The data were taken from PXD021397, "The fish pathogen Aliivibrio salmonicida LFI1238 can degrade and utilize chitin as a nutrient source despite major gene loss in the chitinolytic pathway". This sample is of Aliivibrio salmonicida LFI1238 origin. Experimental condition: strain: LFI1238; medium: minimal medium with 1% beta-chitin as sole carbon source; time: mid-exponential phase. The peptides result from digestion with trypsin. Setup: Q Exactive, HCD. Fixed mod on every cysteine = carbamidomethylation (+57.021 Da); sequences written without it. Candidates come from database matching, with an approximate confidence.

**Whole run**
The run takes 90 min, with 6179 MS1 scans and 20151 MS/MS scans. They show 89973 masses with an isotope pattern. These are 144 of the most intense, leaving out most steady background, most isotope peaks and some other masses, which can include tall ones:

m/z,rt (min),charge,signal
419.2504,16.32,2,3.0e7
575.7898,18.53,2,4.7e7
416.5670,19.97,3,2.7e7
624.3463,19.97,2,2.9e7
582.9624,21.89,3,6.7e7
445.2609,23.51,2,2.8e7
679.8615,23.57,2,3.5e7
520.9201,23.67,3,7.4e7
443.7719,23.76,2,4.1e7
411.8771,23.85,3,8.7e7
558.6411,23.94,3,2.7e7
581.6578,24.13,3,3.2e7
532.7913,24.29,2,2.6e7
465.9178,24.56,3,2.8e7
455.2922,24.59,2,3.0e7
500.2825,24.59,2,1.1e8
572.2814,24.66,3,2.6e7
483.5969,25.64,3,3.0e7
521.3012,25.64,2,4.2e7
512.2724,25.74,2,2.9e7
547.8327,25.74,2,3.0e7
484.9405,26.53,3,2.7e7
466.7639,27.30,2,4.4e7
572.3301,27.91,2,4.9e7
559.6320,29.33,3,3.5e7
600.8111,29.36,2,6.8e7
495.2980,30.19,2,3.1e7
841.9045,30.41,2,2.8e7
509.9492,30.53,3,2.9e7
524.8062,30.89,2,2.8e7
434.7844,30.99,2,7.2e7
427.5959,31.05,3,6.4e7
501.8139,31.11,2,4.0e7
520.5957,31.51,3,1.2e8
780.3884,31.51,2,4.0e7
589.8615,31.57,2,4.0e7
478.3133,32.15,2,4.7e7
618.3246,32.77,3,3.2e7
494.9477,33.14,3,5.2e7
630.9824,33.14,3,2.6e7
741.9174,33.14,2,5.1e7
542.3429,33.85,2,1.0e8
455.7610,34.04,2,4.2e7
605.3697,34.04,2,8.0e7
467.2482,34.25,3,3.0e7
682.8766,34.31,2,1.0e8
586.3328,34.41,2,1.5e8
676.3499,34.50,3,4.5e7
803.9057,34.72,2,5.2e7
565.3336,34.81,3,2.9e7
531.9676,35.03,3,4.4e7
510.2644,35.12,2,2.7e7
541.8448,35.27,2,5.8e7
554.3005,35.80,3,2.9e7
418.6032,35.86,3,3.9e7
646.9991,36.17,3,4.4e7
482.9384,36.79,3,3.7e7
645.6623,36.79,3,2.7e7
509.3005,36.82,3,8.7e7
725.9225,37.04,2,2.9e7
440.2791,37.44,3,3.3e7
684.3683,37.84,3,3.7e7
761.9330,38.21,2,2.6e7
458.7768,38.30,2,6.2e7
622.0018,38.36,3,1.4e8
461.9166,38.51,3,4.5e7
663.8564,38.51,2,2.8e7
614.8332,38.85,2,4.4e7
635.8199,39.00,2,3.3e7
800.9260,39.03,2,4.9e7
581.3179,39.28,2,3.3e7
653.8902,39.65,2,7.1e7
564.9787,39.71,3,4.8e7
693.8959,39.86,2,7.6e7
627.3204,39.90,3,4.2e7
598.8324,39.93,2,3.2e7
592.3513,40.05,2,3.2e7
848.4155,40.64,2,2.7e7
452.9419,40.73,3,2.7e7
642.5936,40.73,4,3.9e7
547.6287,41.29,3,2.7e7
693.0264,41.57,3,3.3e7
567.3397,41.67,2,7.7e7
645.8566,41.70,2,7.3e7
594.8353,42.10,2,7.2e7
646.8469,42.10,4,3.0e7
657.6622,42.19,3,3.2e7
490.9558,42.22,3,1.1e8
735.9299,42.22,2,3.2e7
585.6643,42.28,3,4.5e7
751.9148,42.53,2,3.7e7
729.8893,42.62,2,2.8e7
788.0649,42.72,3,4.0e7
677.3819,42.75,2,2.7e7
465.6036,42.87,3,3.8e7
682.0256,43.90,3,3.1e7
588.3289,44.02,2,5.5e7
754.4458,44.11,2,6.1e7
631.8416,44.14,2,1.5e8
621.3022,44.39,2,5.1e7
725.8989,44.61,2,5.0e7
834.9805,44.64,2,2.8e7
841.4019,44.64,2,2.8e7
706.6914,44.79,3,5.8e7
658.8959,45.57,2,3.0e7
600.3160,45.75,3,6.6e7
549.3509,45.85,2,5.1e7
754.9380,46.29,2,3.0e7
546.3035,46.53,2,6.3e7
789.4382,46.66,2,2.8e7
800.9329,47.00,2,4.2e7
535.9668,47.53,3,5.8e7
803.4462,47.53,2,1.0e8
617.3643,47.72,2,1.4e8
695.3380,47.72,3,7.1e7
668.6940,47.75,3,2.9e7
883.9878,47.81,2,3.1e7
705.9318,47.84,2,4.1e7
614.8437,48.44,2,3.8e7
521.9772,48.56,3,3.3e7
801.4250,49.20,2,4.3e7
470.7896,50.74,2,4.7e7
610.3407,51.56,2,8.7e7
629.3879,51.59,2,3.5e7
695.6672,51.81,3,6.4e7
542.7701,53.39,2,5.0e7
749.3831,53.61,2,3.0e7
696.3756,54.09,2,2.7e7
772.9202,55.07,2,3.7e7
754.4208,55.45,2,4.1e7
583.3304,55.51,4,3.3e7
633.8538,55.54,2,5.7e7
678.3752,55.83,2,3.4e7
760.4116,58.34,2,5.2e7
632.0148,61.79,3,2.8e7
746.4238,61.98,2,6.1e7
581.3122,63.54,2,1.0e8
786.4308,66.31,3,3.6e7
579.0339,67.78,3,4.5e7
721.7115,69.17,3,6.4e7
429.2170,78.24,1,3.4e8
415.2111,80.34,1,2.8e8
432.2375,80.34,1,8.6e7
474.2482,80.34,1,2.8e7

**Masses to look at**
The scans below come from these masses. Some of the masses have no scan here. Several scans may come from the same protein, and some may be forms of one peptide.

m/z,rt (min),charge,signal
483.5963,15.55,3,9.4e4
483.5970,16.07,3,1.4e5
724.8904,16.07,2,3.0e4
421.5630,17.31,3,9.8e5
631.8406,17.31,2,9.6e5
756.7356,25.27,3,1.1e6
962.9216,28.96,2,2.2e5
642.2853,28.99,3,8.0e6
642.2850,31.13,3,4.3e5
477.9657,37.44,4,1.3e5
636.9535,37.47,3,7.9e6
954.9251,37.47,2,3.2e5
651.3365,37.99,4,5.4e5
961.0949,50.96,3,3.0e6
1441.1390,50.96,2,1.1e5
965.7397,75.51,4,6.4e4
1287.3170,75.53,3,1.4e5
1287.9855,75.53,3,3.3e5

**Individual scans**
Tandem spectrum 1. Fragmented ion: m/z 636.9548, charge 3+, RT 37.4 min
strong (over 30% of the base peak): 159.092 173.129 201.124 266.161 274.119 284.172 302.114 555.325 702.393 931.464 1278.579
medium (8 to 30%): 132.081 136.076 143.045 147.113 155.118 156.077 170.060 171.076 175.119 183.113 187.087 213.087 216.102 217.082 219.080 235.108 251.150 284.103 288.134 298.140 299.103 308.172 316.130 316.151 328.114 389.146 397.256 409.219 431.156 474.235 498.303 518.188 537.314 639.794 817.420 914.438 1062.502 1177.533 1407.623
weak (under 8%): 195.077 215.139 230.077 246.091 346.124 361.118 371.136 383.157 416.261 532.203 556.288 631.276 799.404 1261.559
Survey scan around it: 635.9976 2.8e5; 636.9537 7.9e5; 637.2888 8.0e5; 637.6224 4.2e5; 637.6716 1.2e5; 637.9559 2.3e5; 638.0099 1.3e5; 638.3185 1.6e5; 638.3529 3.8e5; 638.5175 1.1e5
Assignments:
- y1, 147.113
- immonium W, 159.092
- a2, 173.129
- b2-18, 183.113
- b2, 201.124
- int. TL, 215.139
- int. TD, 217.082
- int. ND, 230.077
- int. MN, 246.091
- int. LH, 251.150
- y2-18, 266.161
- int. DW-28, 274.119
- y2, 284.172
- int. WE-28, 288.134
- b3-18, 298.140
- int. DW, 302.114
- int. WE, 316.130
- b3, 316.151
- int. ETD-18, 328.114
- int. ETD, 346.124
- int. DMN, 361.118
- int. SDW-18, 371.136
- int. SDW, 389.146
- y3, 397.256
- int. GTLH, 409.219
- int. DWE, 431.156
- y4, 498.303
- int. SDWE, 518.188
- int. DWET, 532.203
- y5-18, 537.314
- y5, 555.325
- b5, 631.276
- y11^2, 639.794
- y6, 702.393
- y7-18, 799.404
- y7, 817.420
- y8-17, 914.438
- y8, 931.464
- y9, 1062.502
- y10, 1177.533
- y11-17, 1261.559
- y11, 1278.579
- y12, 1407.623
Potential peptides:
1. LSDWETDMNDFGTLHK [99%]

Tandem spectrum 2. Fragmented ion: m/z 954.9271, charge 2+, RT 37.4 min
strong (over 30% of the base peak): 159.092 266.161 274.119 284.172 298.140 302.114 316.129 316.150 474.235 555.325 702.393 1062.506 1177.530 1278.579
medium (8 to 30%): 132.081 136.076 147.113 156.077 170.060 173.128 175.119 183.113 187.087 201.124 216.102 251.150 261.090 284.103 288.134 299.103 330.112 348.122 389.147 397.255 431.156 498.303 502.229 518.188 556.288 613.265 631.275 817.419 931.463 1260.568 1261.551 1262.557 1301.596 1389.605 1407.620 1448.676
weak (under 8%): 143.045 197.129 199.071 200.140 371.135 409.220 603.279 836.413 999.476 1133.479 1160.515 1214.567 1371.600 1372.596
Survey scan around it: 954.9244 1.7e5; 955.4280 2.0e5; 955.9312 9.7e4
The same neutral mass as scan 1, at another charge and at about the same time. Shared peaks include scan 1's y5, y6, y7, y8, y9, y10, y11 and y12.
Assignments:
- y1, 147.113
- immonium W, 159.092
- a2, 173.128
- b2-18, 183.113
- b2, 201.124
- int. LH, 251.150
- y2-18, 266.161
- int. DW-28, 274.119
- y2, 284.172
- int. WE-28, 288.134
- b3-18, 298.140
- int. DW, 302.114
- int. WE, 316.129
- b3, 316.150
- int. TDM-18, 330.112
- int. TDM, 348.122
- int. SDW-18, 371.135
- int. SDW, 389.147
- y3, 397.255
- int. GTLH, 409.220
- int. DWE, 431.156
- a4, 474.235
- y4, 498.303
- b4, 502.229
- int. SDWE, 518.188
- y5, 555.325
- a5, 603.279
- b5-18, 613.265
- b5, 631.275
- y6, 702.393
- y7, 817.419
- y8, 931.463
- y9, 1062.506
- y10, 1177.530
- y11-18, 1260.568
- y11-17, 1261.551
- y11-17 iso1, 1262.557
- y11, 1278.579
- y12-18, 1389.605
- y12, 1407.620
Potential peptides:
1. LSDWETDMNDFGTLHK [99%]

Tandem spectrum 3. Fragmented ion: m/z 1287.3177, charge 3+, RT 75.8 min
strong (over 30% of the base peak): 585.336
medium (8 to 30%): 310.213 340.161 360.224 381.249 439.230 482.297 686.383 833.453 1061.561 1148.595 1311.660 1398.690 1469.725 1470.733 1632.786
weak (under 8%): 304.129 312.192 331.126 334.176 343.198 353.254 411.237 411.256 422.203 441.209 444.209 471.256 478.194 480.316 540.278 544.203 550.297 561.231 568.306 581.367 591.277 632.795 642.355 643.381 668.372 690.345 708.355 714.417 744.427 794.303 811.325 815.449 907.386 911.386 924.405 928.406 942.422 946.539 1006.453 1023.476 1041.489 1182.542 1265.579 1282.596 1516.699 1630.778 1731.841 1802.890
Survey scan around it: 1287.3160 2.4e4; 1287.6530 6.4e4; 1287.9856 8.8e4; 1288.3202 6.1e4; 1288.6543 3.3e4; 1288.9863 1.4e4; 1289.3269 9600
Assignments:
- int. PIV, 310.213
- int. ITP, 312.192
- int. SNE, 331.126
- int. AVY, 334.176
- int. PQN, 340.161
- y3-17, 343.198
- y3, 360.224
- int. PIVA, 381.249
- int. PQNV, 439.230
- int. TPQN, 441.209
- b4, 444.209
- y4-17, 471.256
- int. SNEF, 478.194
- int. PIVAV, 480.316
- y5-17, 568.306
- y5, 585.336
- b5, 591.277
- int. PIVAVY, 643.381
- y6-18, 668.372
- y6, 686.383
- y7, 833.453
- b8-18, 924.405
- b8, 942.422
- y8, 946.539
- b9-18, 1023.476
- b9, 1041.489
- y9, 1061.561
- y10, 1148.595
- b11-17, 1182.542
- b12-18, 1282.596
- y11, 1311.660
- y12, 1398.690
- y13, 1469.725
- y13 iso1, 1470.733
- b14-18, 1516.699
- b15-17, 1630.778
- y14, 1632.786
- y16, 1802.890
Potential peptides:
1. ISNEFTSYVGTTYAITPIVAVYASYSDIFTPQNVK [99%]

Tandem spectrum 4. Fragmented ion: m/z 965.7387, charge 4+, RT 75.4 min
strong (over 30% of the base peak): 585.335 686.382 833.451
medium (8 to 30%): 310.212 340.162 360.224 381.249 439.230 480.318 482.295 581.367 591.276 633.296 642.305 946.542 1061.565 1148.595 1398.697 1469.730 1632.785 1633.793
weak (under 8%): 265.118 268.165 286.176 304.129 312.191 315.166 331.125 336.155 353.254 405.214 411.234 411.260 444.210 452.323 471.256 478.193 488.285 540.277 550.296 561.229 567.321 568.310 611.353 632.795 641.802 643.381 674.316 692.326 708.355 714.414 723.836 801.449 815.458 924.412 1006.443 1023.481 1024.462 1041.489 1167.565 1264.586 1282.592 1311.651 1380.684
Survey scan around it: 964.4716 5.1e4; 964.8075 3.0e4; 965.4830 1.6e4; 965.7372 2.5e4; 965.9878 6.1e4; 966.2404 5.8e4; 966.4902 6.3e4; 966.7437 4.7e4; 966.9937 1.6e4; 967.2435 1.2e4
The same neutral mass as scan 3, in a different charge state and at about the same time. Recurring here: scan 3's y7, y8, y9, y10, y11, y12, y13 and y14.
Assignments:
- int. TY, 265.118
- int. AIT-18, 268.165
- int. AIT, 286.176
- int. PIV, 310.212
- int. ITP, 312.191
- b3, 315.166
- int. SNE, 331.125
- int. FTS, 336.155
- int. PQN, 340.162
- y3, 360.224
- int. PIVA, 381.249
- int. AVYA, 405.214
- int. TPIV, 411.260
- int. PQNV, 439.230
- b4, 444.210
- y4-17, 471.256
- int. SNEF, 478.193
- int. PIVAV, 480.318
- y4, 488.285
- y5-17, 568.310
- y5, 585.335
- b5, 591.276
- int. PIVAVY, 643.381
- b6-18, 674.316
- y6, 686.382
- b6, 692.326
- y7, 833.451
- b8-18, 924.412
- y8, 946.542
- b9-18, 1023.481
- b9-17, 1024.462
- b9, 1041.489
- y9, 1061.565
- y10, 1148.595
- b12-18, 1282.592
- y11, 1311.651
- y12-18, 1380.684
- y12, 1398.697
- y13, 1469.730
- y14, 1632.785
- y14 iso1, 1633.793
Potential peptides:
1. ISNEFTSYVGTTYAITPIVAVYASYSDIFTPQNVK [99%]

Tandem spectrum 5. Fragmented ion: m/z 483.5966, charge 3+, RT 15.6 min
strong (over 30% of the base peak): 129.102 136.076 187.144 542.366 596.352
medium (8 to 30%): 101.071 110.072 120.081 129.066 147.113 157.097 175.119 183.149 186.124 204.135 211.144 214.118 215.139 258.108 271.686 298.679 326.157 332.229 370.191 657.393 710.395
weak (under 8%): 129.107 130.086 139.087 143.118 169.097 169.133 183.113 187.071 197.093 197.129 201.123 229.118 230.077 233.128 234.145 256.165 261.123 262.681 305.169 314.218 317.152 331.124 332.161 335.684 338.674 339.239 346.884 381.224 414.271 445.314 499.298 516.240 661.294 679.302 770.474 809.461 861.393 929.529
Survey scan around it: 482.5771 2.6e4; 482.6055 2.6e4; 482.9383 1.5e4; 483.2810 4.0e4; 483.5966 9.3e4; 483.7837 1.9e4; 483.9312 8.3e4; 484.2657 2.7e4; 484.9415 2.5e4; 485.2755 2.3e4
Assignments:
- y1-18, 129.102
- y1-17, 130.086
- immonium Y, 136.076
- y1, 147.113
- b2-17, 169.097
- b2, 186.124
- y2, 204.135
- y5^2, 271.686
- y3-18, 314.218
- int. NN(+0.98)T, 331.124
- y3, 332.229
- int. PIK, 339.239
- y4, 445.314
- b5, 516.240
- y5, 542.366
- y6, 657.393
- b6-18, 661.294
- b6, 679.302
- y7, 770.474
Potential peptides:
1. GKNN(+0.98)TYLDPIKGK [55%]
2. GKN(+0.98)NTYLDPIKGK [45%]
The fragments leave the site open.

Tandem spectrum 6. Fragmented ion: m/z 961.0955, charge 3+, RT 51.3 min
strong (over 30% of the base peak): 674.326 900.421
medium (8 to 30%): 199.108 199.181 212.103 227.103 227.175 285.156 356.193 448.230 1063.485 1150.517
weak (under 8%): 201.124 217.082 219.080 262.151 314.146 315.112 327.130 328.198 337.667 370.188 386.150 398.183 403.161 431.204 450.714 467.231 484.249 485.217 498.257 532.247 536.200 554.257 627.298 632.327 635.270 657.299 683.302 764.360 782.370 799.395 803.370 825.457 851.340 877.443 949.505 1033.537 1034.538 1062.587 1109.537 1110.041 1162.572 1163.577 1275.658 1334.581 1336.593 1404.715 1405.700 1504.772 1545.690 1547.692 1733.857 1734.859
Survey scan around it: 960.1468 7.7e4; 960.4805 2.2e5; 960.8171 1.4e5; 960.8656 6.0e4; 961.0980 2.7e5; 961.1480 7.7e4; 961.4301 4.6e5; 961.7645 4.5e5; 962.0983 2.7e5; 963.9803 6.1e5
Assignments:
- int. PE-28, 199.108
- int. PN, 212.103
- int. SE, 217.082
- int. PE, 227.103
- y2, 262.151
- b3, 285.156
- int. NAQ, 314.146
- int. DPN, 327.130
- a4, 328.198
- y5^2, 337.667
- b4, 356.193
- int. PNW, 398.183
- int. EWS, 403.161
- y3-17, 431.204
- y3, 448.230
- y7^2, 450.714
- b5, 484.249
- int. PNWS, 485.217
- y8^2, 532.247
- b6-17, 554.257
- y5-17, 657.299
- y5, 674.326
- b7-17, 683.302
- b8-17, 782.370
- b8, 799.395
- y6, 803.370
- y7, 900.421
- y8, 1063.485
- y9, 1150.517
- b13, 1334.581
- y10, 1336.593
- b15, 1545.690
- y12, 1547.692
Potential peptides:
1. GLNAQSEVGDFTDPNWSYPEPEWSR [99%]

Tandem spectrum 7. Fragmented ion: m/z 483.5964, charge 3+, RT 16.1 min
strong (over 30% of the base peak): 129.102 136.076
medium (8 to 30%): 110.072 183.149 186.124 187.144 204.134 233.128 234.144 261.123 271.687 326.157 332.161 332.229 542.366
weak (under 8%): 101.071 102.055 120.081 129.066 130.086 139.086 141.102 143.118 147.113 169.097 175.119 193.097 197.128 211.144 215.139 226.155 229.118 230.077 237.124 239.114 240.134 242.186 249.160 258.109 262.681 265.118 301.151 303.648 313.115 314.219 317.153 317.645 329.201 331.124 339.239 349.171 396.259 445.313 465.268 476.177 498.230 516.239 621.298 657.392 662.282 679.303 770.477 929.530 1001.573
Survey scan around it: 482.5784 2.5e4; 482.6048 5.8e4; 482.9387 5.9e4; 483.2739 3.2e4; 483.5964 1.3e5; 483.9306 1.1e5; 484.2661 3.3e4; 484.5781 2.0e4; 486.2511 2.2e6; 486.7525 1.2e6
Assignments:
- y1-18, 129.102
- y1-17, 130.086
- immonium Y, 136.076
- y1, 147.113
- b2-17, 169.097
- b2, 186.124
- y2, 204.134
- y5^2, 271.687
- b3, 301.151
- int. N(+0.98)NT-18, 313.115
- y3-18, 314.219
- y6^2, 329.201
- int. N(+0.98)NT, 331.124
- y3, 332.229
- int. PIK, 339.239
- int. PIKG, 396.259
- y4, 445.313
- b5-18, 498.230
- b5, 516.239
- y5, 542.366
- y6, 657.392
- b6-17, 662.282
- b6, 679.303
- y7, 770.477
Potential peptides:
1. GKN(+0.98)NTYLDPIKGK [90%]
2. GKNN(+0.98)TYLDPIKGK [10%]
The fragments leave the site open.

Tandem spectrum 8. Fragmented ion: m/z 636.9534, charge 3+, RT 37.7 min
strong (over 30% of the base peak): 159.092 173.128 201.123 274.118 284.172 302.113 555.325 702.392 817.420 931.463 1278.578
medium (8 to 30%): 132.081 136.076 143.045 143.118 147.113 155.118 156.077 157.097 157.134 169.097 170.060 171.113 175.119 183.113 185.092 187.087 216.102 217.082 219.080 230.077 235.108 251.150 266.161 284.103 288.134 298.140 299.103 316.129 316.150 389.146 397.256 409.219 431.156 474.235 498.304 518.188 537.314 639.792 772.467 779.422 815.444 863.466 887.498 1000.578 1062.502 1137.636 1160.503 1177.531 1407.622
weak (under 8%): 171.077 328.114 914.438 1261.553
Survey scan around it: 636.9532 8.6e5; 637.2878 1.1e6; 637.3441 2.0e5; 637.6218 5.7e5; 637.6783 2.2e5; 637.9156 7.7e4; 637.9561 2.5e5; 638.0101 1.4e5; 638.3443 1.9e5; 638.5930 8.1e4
The same neutral mass as scan 2, at another charge and at about the same time. The peaks in common include scan 2's y5, y6, y7, y8, y9, y10, y11 and y12.
Assignments:
- y1, 147.113
- immonium W, 159.092
- a2, 173.128
- b2-18, 183.113
- b2, 201.123
- int. TD, 217.082
- int. ND, 230.077
- int. LH, 251.150
- y2-18, 266.161
- int. DW-28, 274.118
- y2, 284.172
- int. WE-28, 288.134
- b3-18, 298.140
- int. DW, 302.113
- int. WE, 316.129
- b3, 316.150
- int. SDW, 389.146
- y3, 397.256
- int. GTLH, 409.219
- int. DWE, 431.156
- y4, 498.304
- int. SDWE, 518.188
- y5-18, 537.314
- y5, 555.325
- y11^2, 639.792
- y6, 702.392
- y7, 817.420
- y8-17, 914.438
- y8, 931.463
- y9, 1062.502
- y10-17, 1160.503
- y10, 1177.531
- y11-17, 1261.553
- y11, 1278.578
- y12, 1407.622
Potential peptides:
1. LSDWETDMNDFGTLHK [99%]

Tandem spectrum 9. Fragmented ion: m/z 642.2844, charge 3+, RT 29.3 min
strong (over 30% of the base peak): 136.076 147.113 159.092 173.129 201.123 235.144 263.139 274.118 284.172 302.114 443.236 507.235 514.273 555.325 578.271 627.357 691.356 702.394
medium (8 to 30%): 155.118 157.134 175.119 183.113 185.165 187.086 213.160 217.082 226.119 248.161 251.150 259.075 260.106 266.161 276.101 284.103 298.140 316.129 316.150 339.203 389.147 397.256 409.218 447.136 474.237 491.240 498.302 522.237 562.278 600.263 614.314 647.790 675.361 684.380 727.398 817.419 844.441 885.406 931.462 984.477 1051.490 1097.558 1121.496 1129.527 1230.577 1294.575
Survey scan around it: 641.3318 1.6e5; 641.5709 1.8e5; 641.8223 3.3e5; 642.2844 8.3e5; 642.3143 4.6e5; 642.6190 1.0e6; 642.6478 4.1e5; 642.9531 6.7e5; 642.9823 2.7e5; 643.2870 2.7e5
Compared with scan 1, this peptide measures about 15.99 Da heavier. Shared peaks include that scan's y1, y2, y3, y4, y5, y6, y7 and y8. Moved by the same mass, divided by the ion's charge: scan 1's y11 to 1294.575, y11^2 to 647.790.
Assignments:
- y1, 147.113
- immonium W, 159.092
- a2, 173.129
- b2-18, 183.113
- b2, 201.123
- y2-18, 266.161
- y2, 284.172
- b3-18, 298.140
- b3, 316.150
- int. SDW, 389.147
- y3, 397.256
- y7^2, 409.218
- y4, 498.302
- y5, 555.325
- y11^2, 647.790
- y6-18, 684.380
- y6, 702.394
- y7, 817.419
- y8, 931.462
- y10-64, 1129.527
- y11-64, 1230.577
- y11, 1294.575
Potential peptides:
1. LSDWETDM(+15.99)NDFGTLHK [99%]

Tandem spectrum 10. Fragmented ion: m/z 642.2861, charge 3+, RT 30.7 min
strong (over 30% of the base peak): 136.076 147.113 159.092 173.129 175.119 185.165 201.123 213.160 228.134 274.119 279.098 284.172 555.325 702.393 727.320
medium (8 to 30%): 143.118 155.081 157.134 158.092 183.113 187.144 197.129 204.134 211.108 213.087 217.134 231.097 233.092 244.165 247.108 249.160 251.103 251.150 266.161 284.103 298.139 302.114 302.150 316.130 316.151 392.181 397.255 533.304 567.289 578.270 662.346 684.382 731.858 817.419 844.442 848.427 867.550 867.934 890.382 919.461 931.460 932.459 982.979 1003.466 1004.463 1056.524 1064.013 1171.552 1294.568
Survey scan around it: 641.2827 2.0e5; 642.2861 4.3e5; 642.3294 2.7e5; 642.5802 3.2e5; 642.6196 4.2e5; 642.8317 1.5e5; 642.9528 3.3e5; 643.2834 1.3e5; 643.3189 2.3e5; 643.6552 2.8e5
Same precursor as scan 9. Recurring here: that scan's y1, y2, y3, y5, y6, y7, y8 and y11.
Assignments:
- y1, 147.113
- immonium W, 159.092
- a2, 173.129
- b2-18, 183.113
- b2, 201.123
- y2-18, 266.161
- y2, 284.172
- b3-18, 298.139
- b3, 316.151
- y3, 397.255
- y5, 555.325
- y6-18, 684.382
- y6, 702.393
- y7, 817.419
- y8, 931.460
- y11, 1294.568
Potential peptides:
1. LSDWETDM(+15.99)NDFGTLHK [99%]

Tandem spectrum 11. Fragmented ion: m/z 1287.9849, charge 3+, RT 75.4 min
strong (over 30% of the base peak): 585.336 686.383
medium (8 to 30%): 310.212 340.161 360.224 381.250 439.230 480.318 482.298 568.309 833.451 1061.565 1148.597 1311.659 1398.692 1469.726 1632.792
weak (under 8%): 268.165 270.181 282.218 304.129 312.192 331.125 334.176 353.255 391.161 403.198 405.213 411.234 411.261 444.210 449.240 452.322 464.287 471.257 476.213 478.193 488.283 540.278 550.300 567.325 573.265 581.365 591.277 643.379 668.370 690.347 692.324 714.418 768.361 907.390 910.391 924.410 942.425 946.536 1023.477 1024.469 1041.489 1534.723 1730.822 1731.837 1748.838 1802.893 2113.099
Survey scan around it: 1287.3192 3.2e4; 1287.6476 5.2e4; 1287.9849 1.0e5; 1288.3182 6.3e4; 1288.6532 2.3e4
Assignments:
- int. VAV, 270.181
- int. PIV, 310.212
- int. ITP, 312.192
- int. SNE, 331.125
- int. AVY, 334.176
- int. PQN, 340.161
- y3, 360.224
- int. PIVA, 381.250
- int. NEF, 391.161
- int. AVYA, 405.213
- int. TPIV, 411.261
- int. PQNV, 439.230
- b4, 444.210
- int. TYAI, 449.240
- y4-17, 471.257
- int. SNEF, 478.193
- int. PIVAV, 480.318
- y4, 488.283
- y5-17, 568.309
- b5-18, 573.265
- y5, 585.336
- b5, 591.277
- int. PIVAVY, 643.379
- y6-18, 668.370
- y6, 686.383
- b6, 692.324
- y7, 833.451
- b8-18, 924.410
- b8, 942.425
- y8, 946.536
- b9-18, 1023.477
- b9-17, 1024.469
- b9, 1041.489
- y9, 1061.565
- y10, 1148.597
- y11, 1311.659
- y12, 1398.692
- y13, 1469.726
- y14, 1632.792
- b16-18, 1730.822
- b16-18 iso1, 1731.837
- b16, 1748.838
- y16, 1802.893
Potential peptides:
1. ISNEFTSYVGTTYAITPIVAVYASYSDIFTPQNVK as its M+2 isotope [99%]

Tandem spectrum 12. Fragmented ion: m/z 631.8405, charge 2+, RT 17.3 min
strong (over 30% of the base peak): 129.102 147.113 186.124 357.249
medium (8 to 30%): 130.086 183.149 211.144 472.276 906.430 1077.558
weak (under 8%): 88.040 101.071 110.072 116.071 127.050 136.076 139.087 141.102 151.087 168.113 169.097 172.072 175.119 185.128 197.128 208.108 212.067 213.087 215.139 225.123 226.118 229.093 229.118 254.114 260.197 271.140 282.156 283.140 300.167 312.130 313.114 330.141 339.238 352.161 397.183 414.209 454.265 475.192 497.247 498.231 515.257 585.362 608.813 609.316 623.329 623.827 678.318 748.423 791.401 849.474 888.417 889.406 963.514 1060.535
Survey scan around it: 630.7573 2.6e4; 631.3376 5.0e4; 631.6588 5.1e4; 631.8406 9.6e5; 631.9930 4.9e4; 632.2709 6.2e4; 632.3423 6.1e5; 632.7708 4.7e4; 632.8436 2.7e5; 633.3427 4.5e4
Assignments:
- immonium D, 88.040
- y1-18, 129.102
- y1-17, 130.086
- immonium Y, 136.076
- y1, 147.113
- b2-18, 168.113
- b2-17, 169.097
- int. PI-28, 183.149
- b2, 186.124
- int. PI, 211.144
- int. DP, 213.087
- int. NN, 229.093
- int. LD, 229.118
- y2, 260.197
- b3-18, 282.156
- b3-17, 283.140
- b3, 300.167
- int. NNT-18, 312.130
- int. NNT, 330.141
- y3-18, 339.238
- y3, 357.249
- b4-17, 397.183
- b4, 414.209
- y4-18, 454.265
- y4, 472.276
- b5-18, 497.247
- b5-17, 498.231
- b5, 515.257
- y5, 585.362
- p-17^2, 623.329
- p-17^2 iso1, 623.827
- b6, 678.318
- y6, 748.423
- b7, 791.401
- y7, 849.474
- b8-18, 888.417
- b8-17, 889.406
- b8, 906.430
- y8, 963.514
- y9-17, 1060.535
- y9, 1077.558
Potential peptides:
1. GKNNTYLDPIK [99%]

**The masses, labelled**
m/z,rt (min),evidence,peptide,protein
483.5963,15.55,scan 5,GKNN(+0.98)TYLDPIKGK (site uncertain),TonB-dependent iron-siderophore receptor (B6EP95)
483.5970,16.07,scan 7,GKN(+0.98)NTYLDPIKGK (site uncertain),TonB-dependent iron-siderophore receptor (B6EP95)
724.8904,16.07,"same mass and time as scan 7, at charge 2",GKN(+0.98)NTYLDPIKGK (site uncertain),TonB-dependent iron-siderophore receptor (B6EP95)
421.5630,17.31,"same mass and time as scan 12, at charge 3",GKNNTYLDPIK,TonB-dependent iron-siderophore receptor (B6EP95)
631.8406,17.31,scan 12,GKNNTYLDPIK,TonB-dependent iron-siderophore receptor (B6EP95)
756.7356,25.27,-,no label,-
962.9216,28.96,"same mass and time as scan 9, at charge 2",LSDWETDM(+15.99)NDFGTLHK,TonB-dependent iron-siderophore receptor (B6EP95)
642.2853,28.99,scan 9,LSDWETDM(+15.99)NDFGTLHK,TonB-dependent iron-siderophore receptor (B6EP95)
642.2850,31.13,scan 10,LSDWETDM(+15.99)NDFGTLHK,TonB-dependent iron-siderophore receptor (B6EP95)
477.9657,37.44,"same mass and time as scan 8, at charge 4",LSDWETDMNDFGTLHK,TonB-dependent iron-siderophore receptor (B6EP95)
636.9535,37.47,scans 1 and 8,LSDWETDMNDFGTLHK,TonB-dependent iron-siderophore receptor (B6EP95)
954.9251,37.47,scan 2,LSDWETDMNDFGTLHK,TonB-dependent iron-siderophore receptor (B6EP95)
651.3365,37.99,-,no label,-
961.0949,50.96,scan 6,GLNAQSEVGDFTDPNWSYPEPEWSR,TonB-dependent iron-siderophore receptor (B6EP95)
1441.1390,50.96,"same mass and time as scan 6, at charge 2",GLNAQSEVGDFTDPNWSYPEPEWSR,TonB-dependent iron-siderophore receptor (B6EP95)
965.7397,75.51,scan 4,ISNEFTSYVGTTYAITPIVAVYASYSDIFTPQNVK,TonB-dependent iron-siderophore receptor (B6EP95)
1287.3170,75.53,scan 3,ISNEFTSYVGTTYAITPIVAVYASYSDIFTPQNVK,TonB-dependent iron-siderophore receptor (B6EP95)
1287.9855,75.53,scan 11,ISNEFTSYVGTTYAITPIVAVYASYSDIFTPQNVK as its M+2 isotope,TonB-dependent iron-siderophore receptor (B6EP95)

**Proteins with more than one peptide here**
- Scans 1, 2, 3, 4, 5, 6, 7, 8, 9, 10, 11 and 12: 5 peptides of TonB-dependent iron-siderophore receptor (VSAL_I0137, B6EP95). These scans cover residues 399-423, 458-473 and 476-523 of its 721 residues.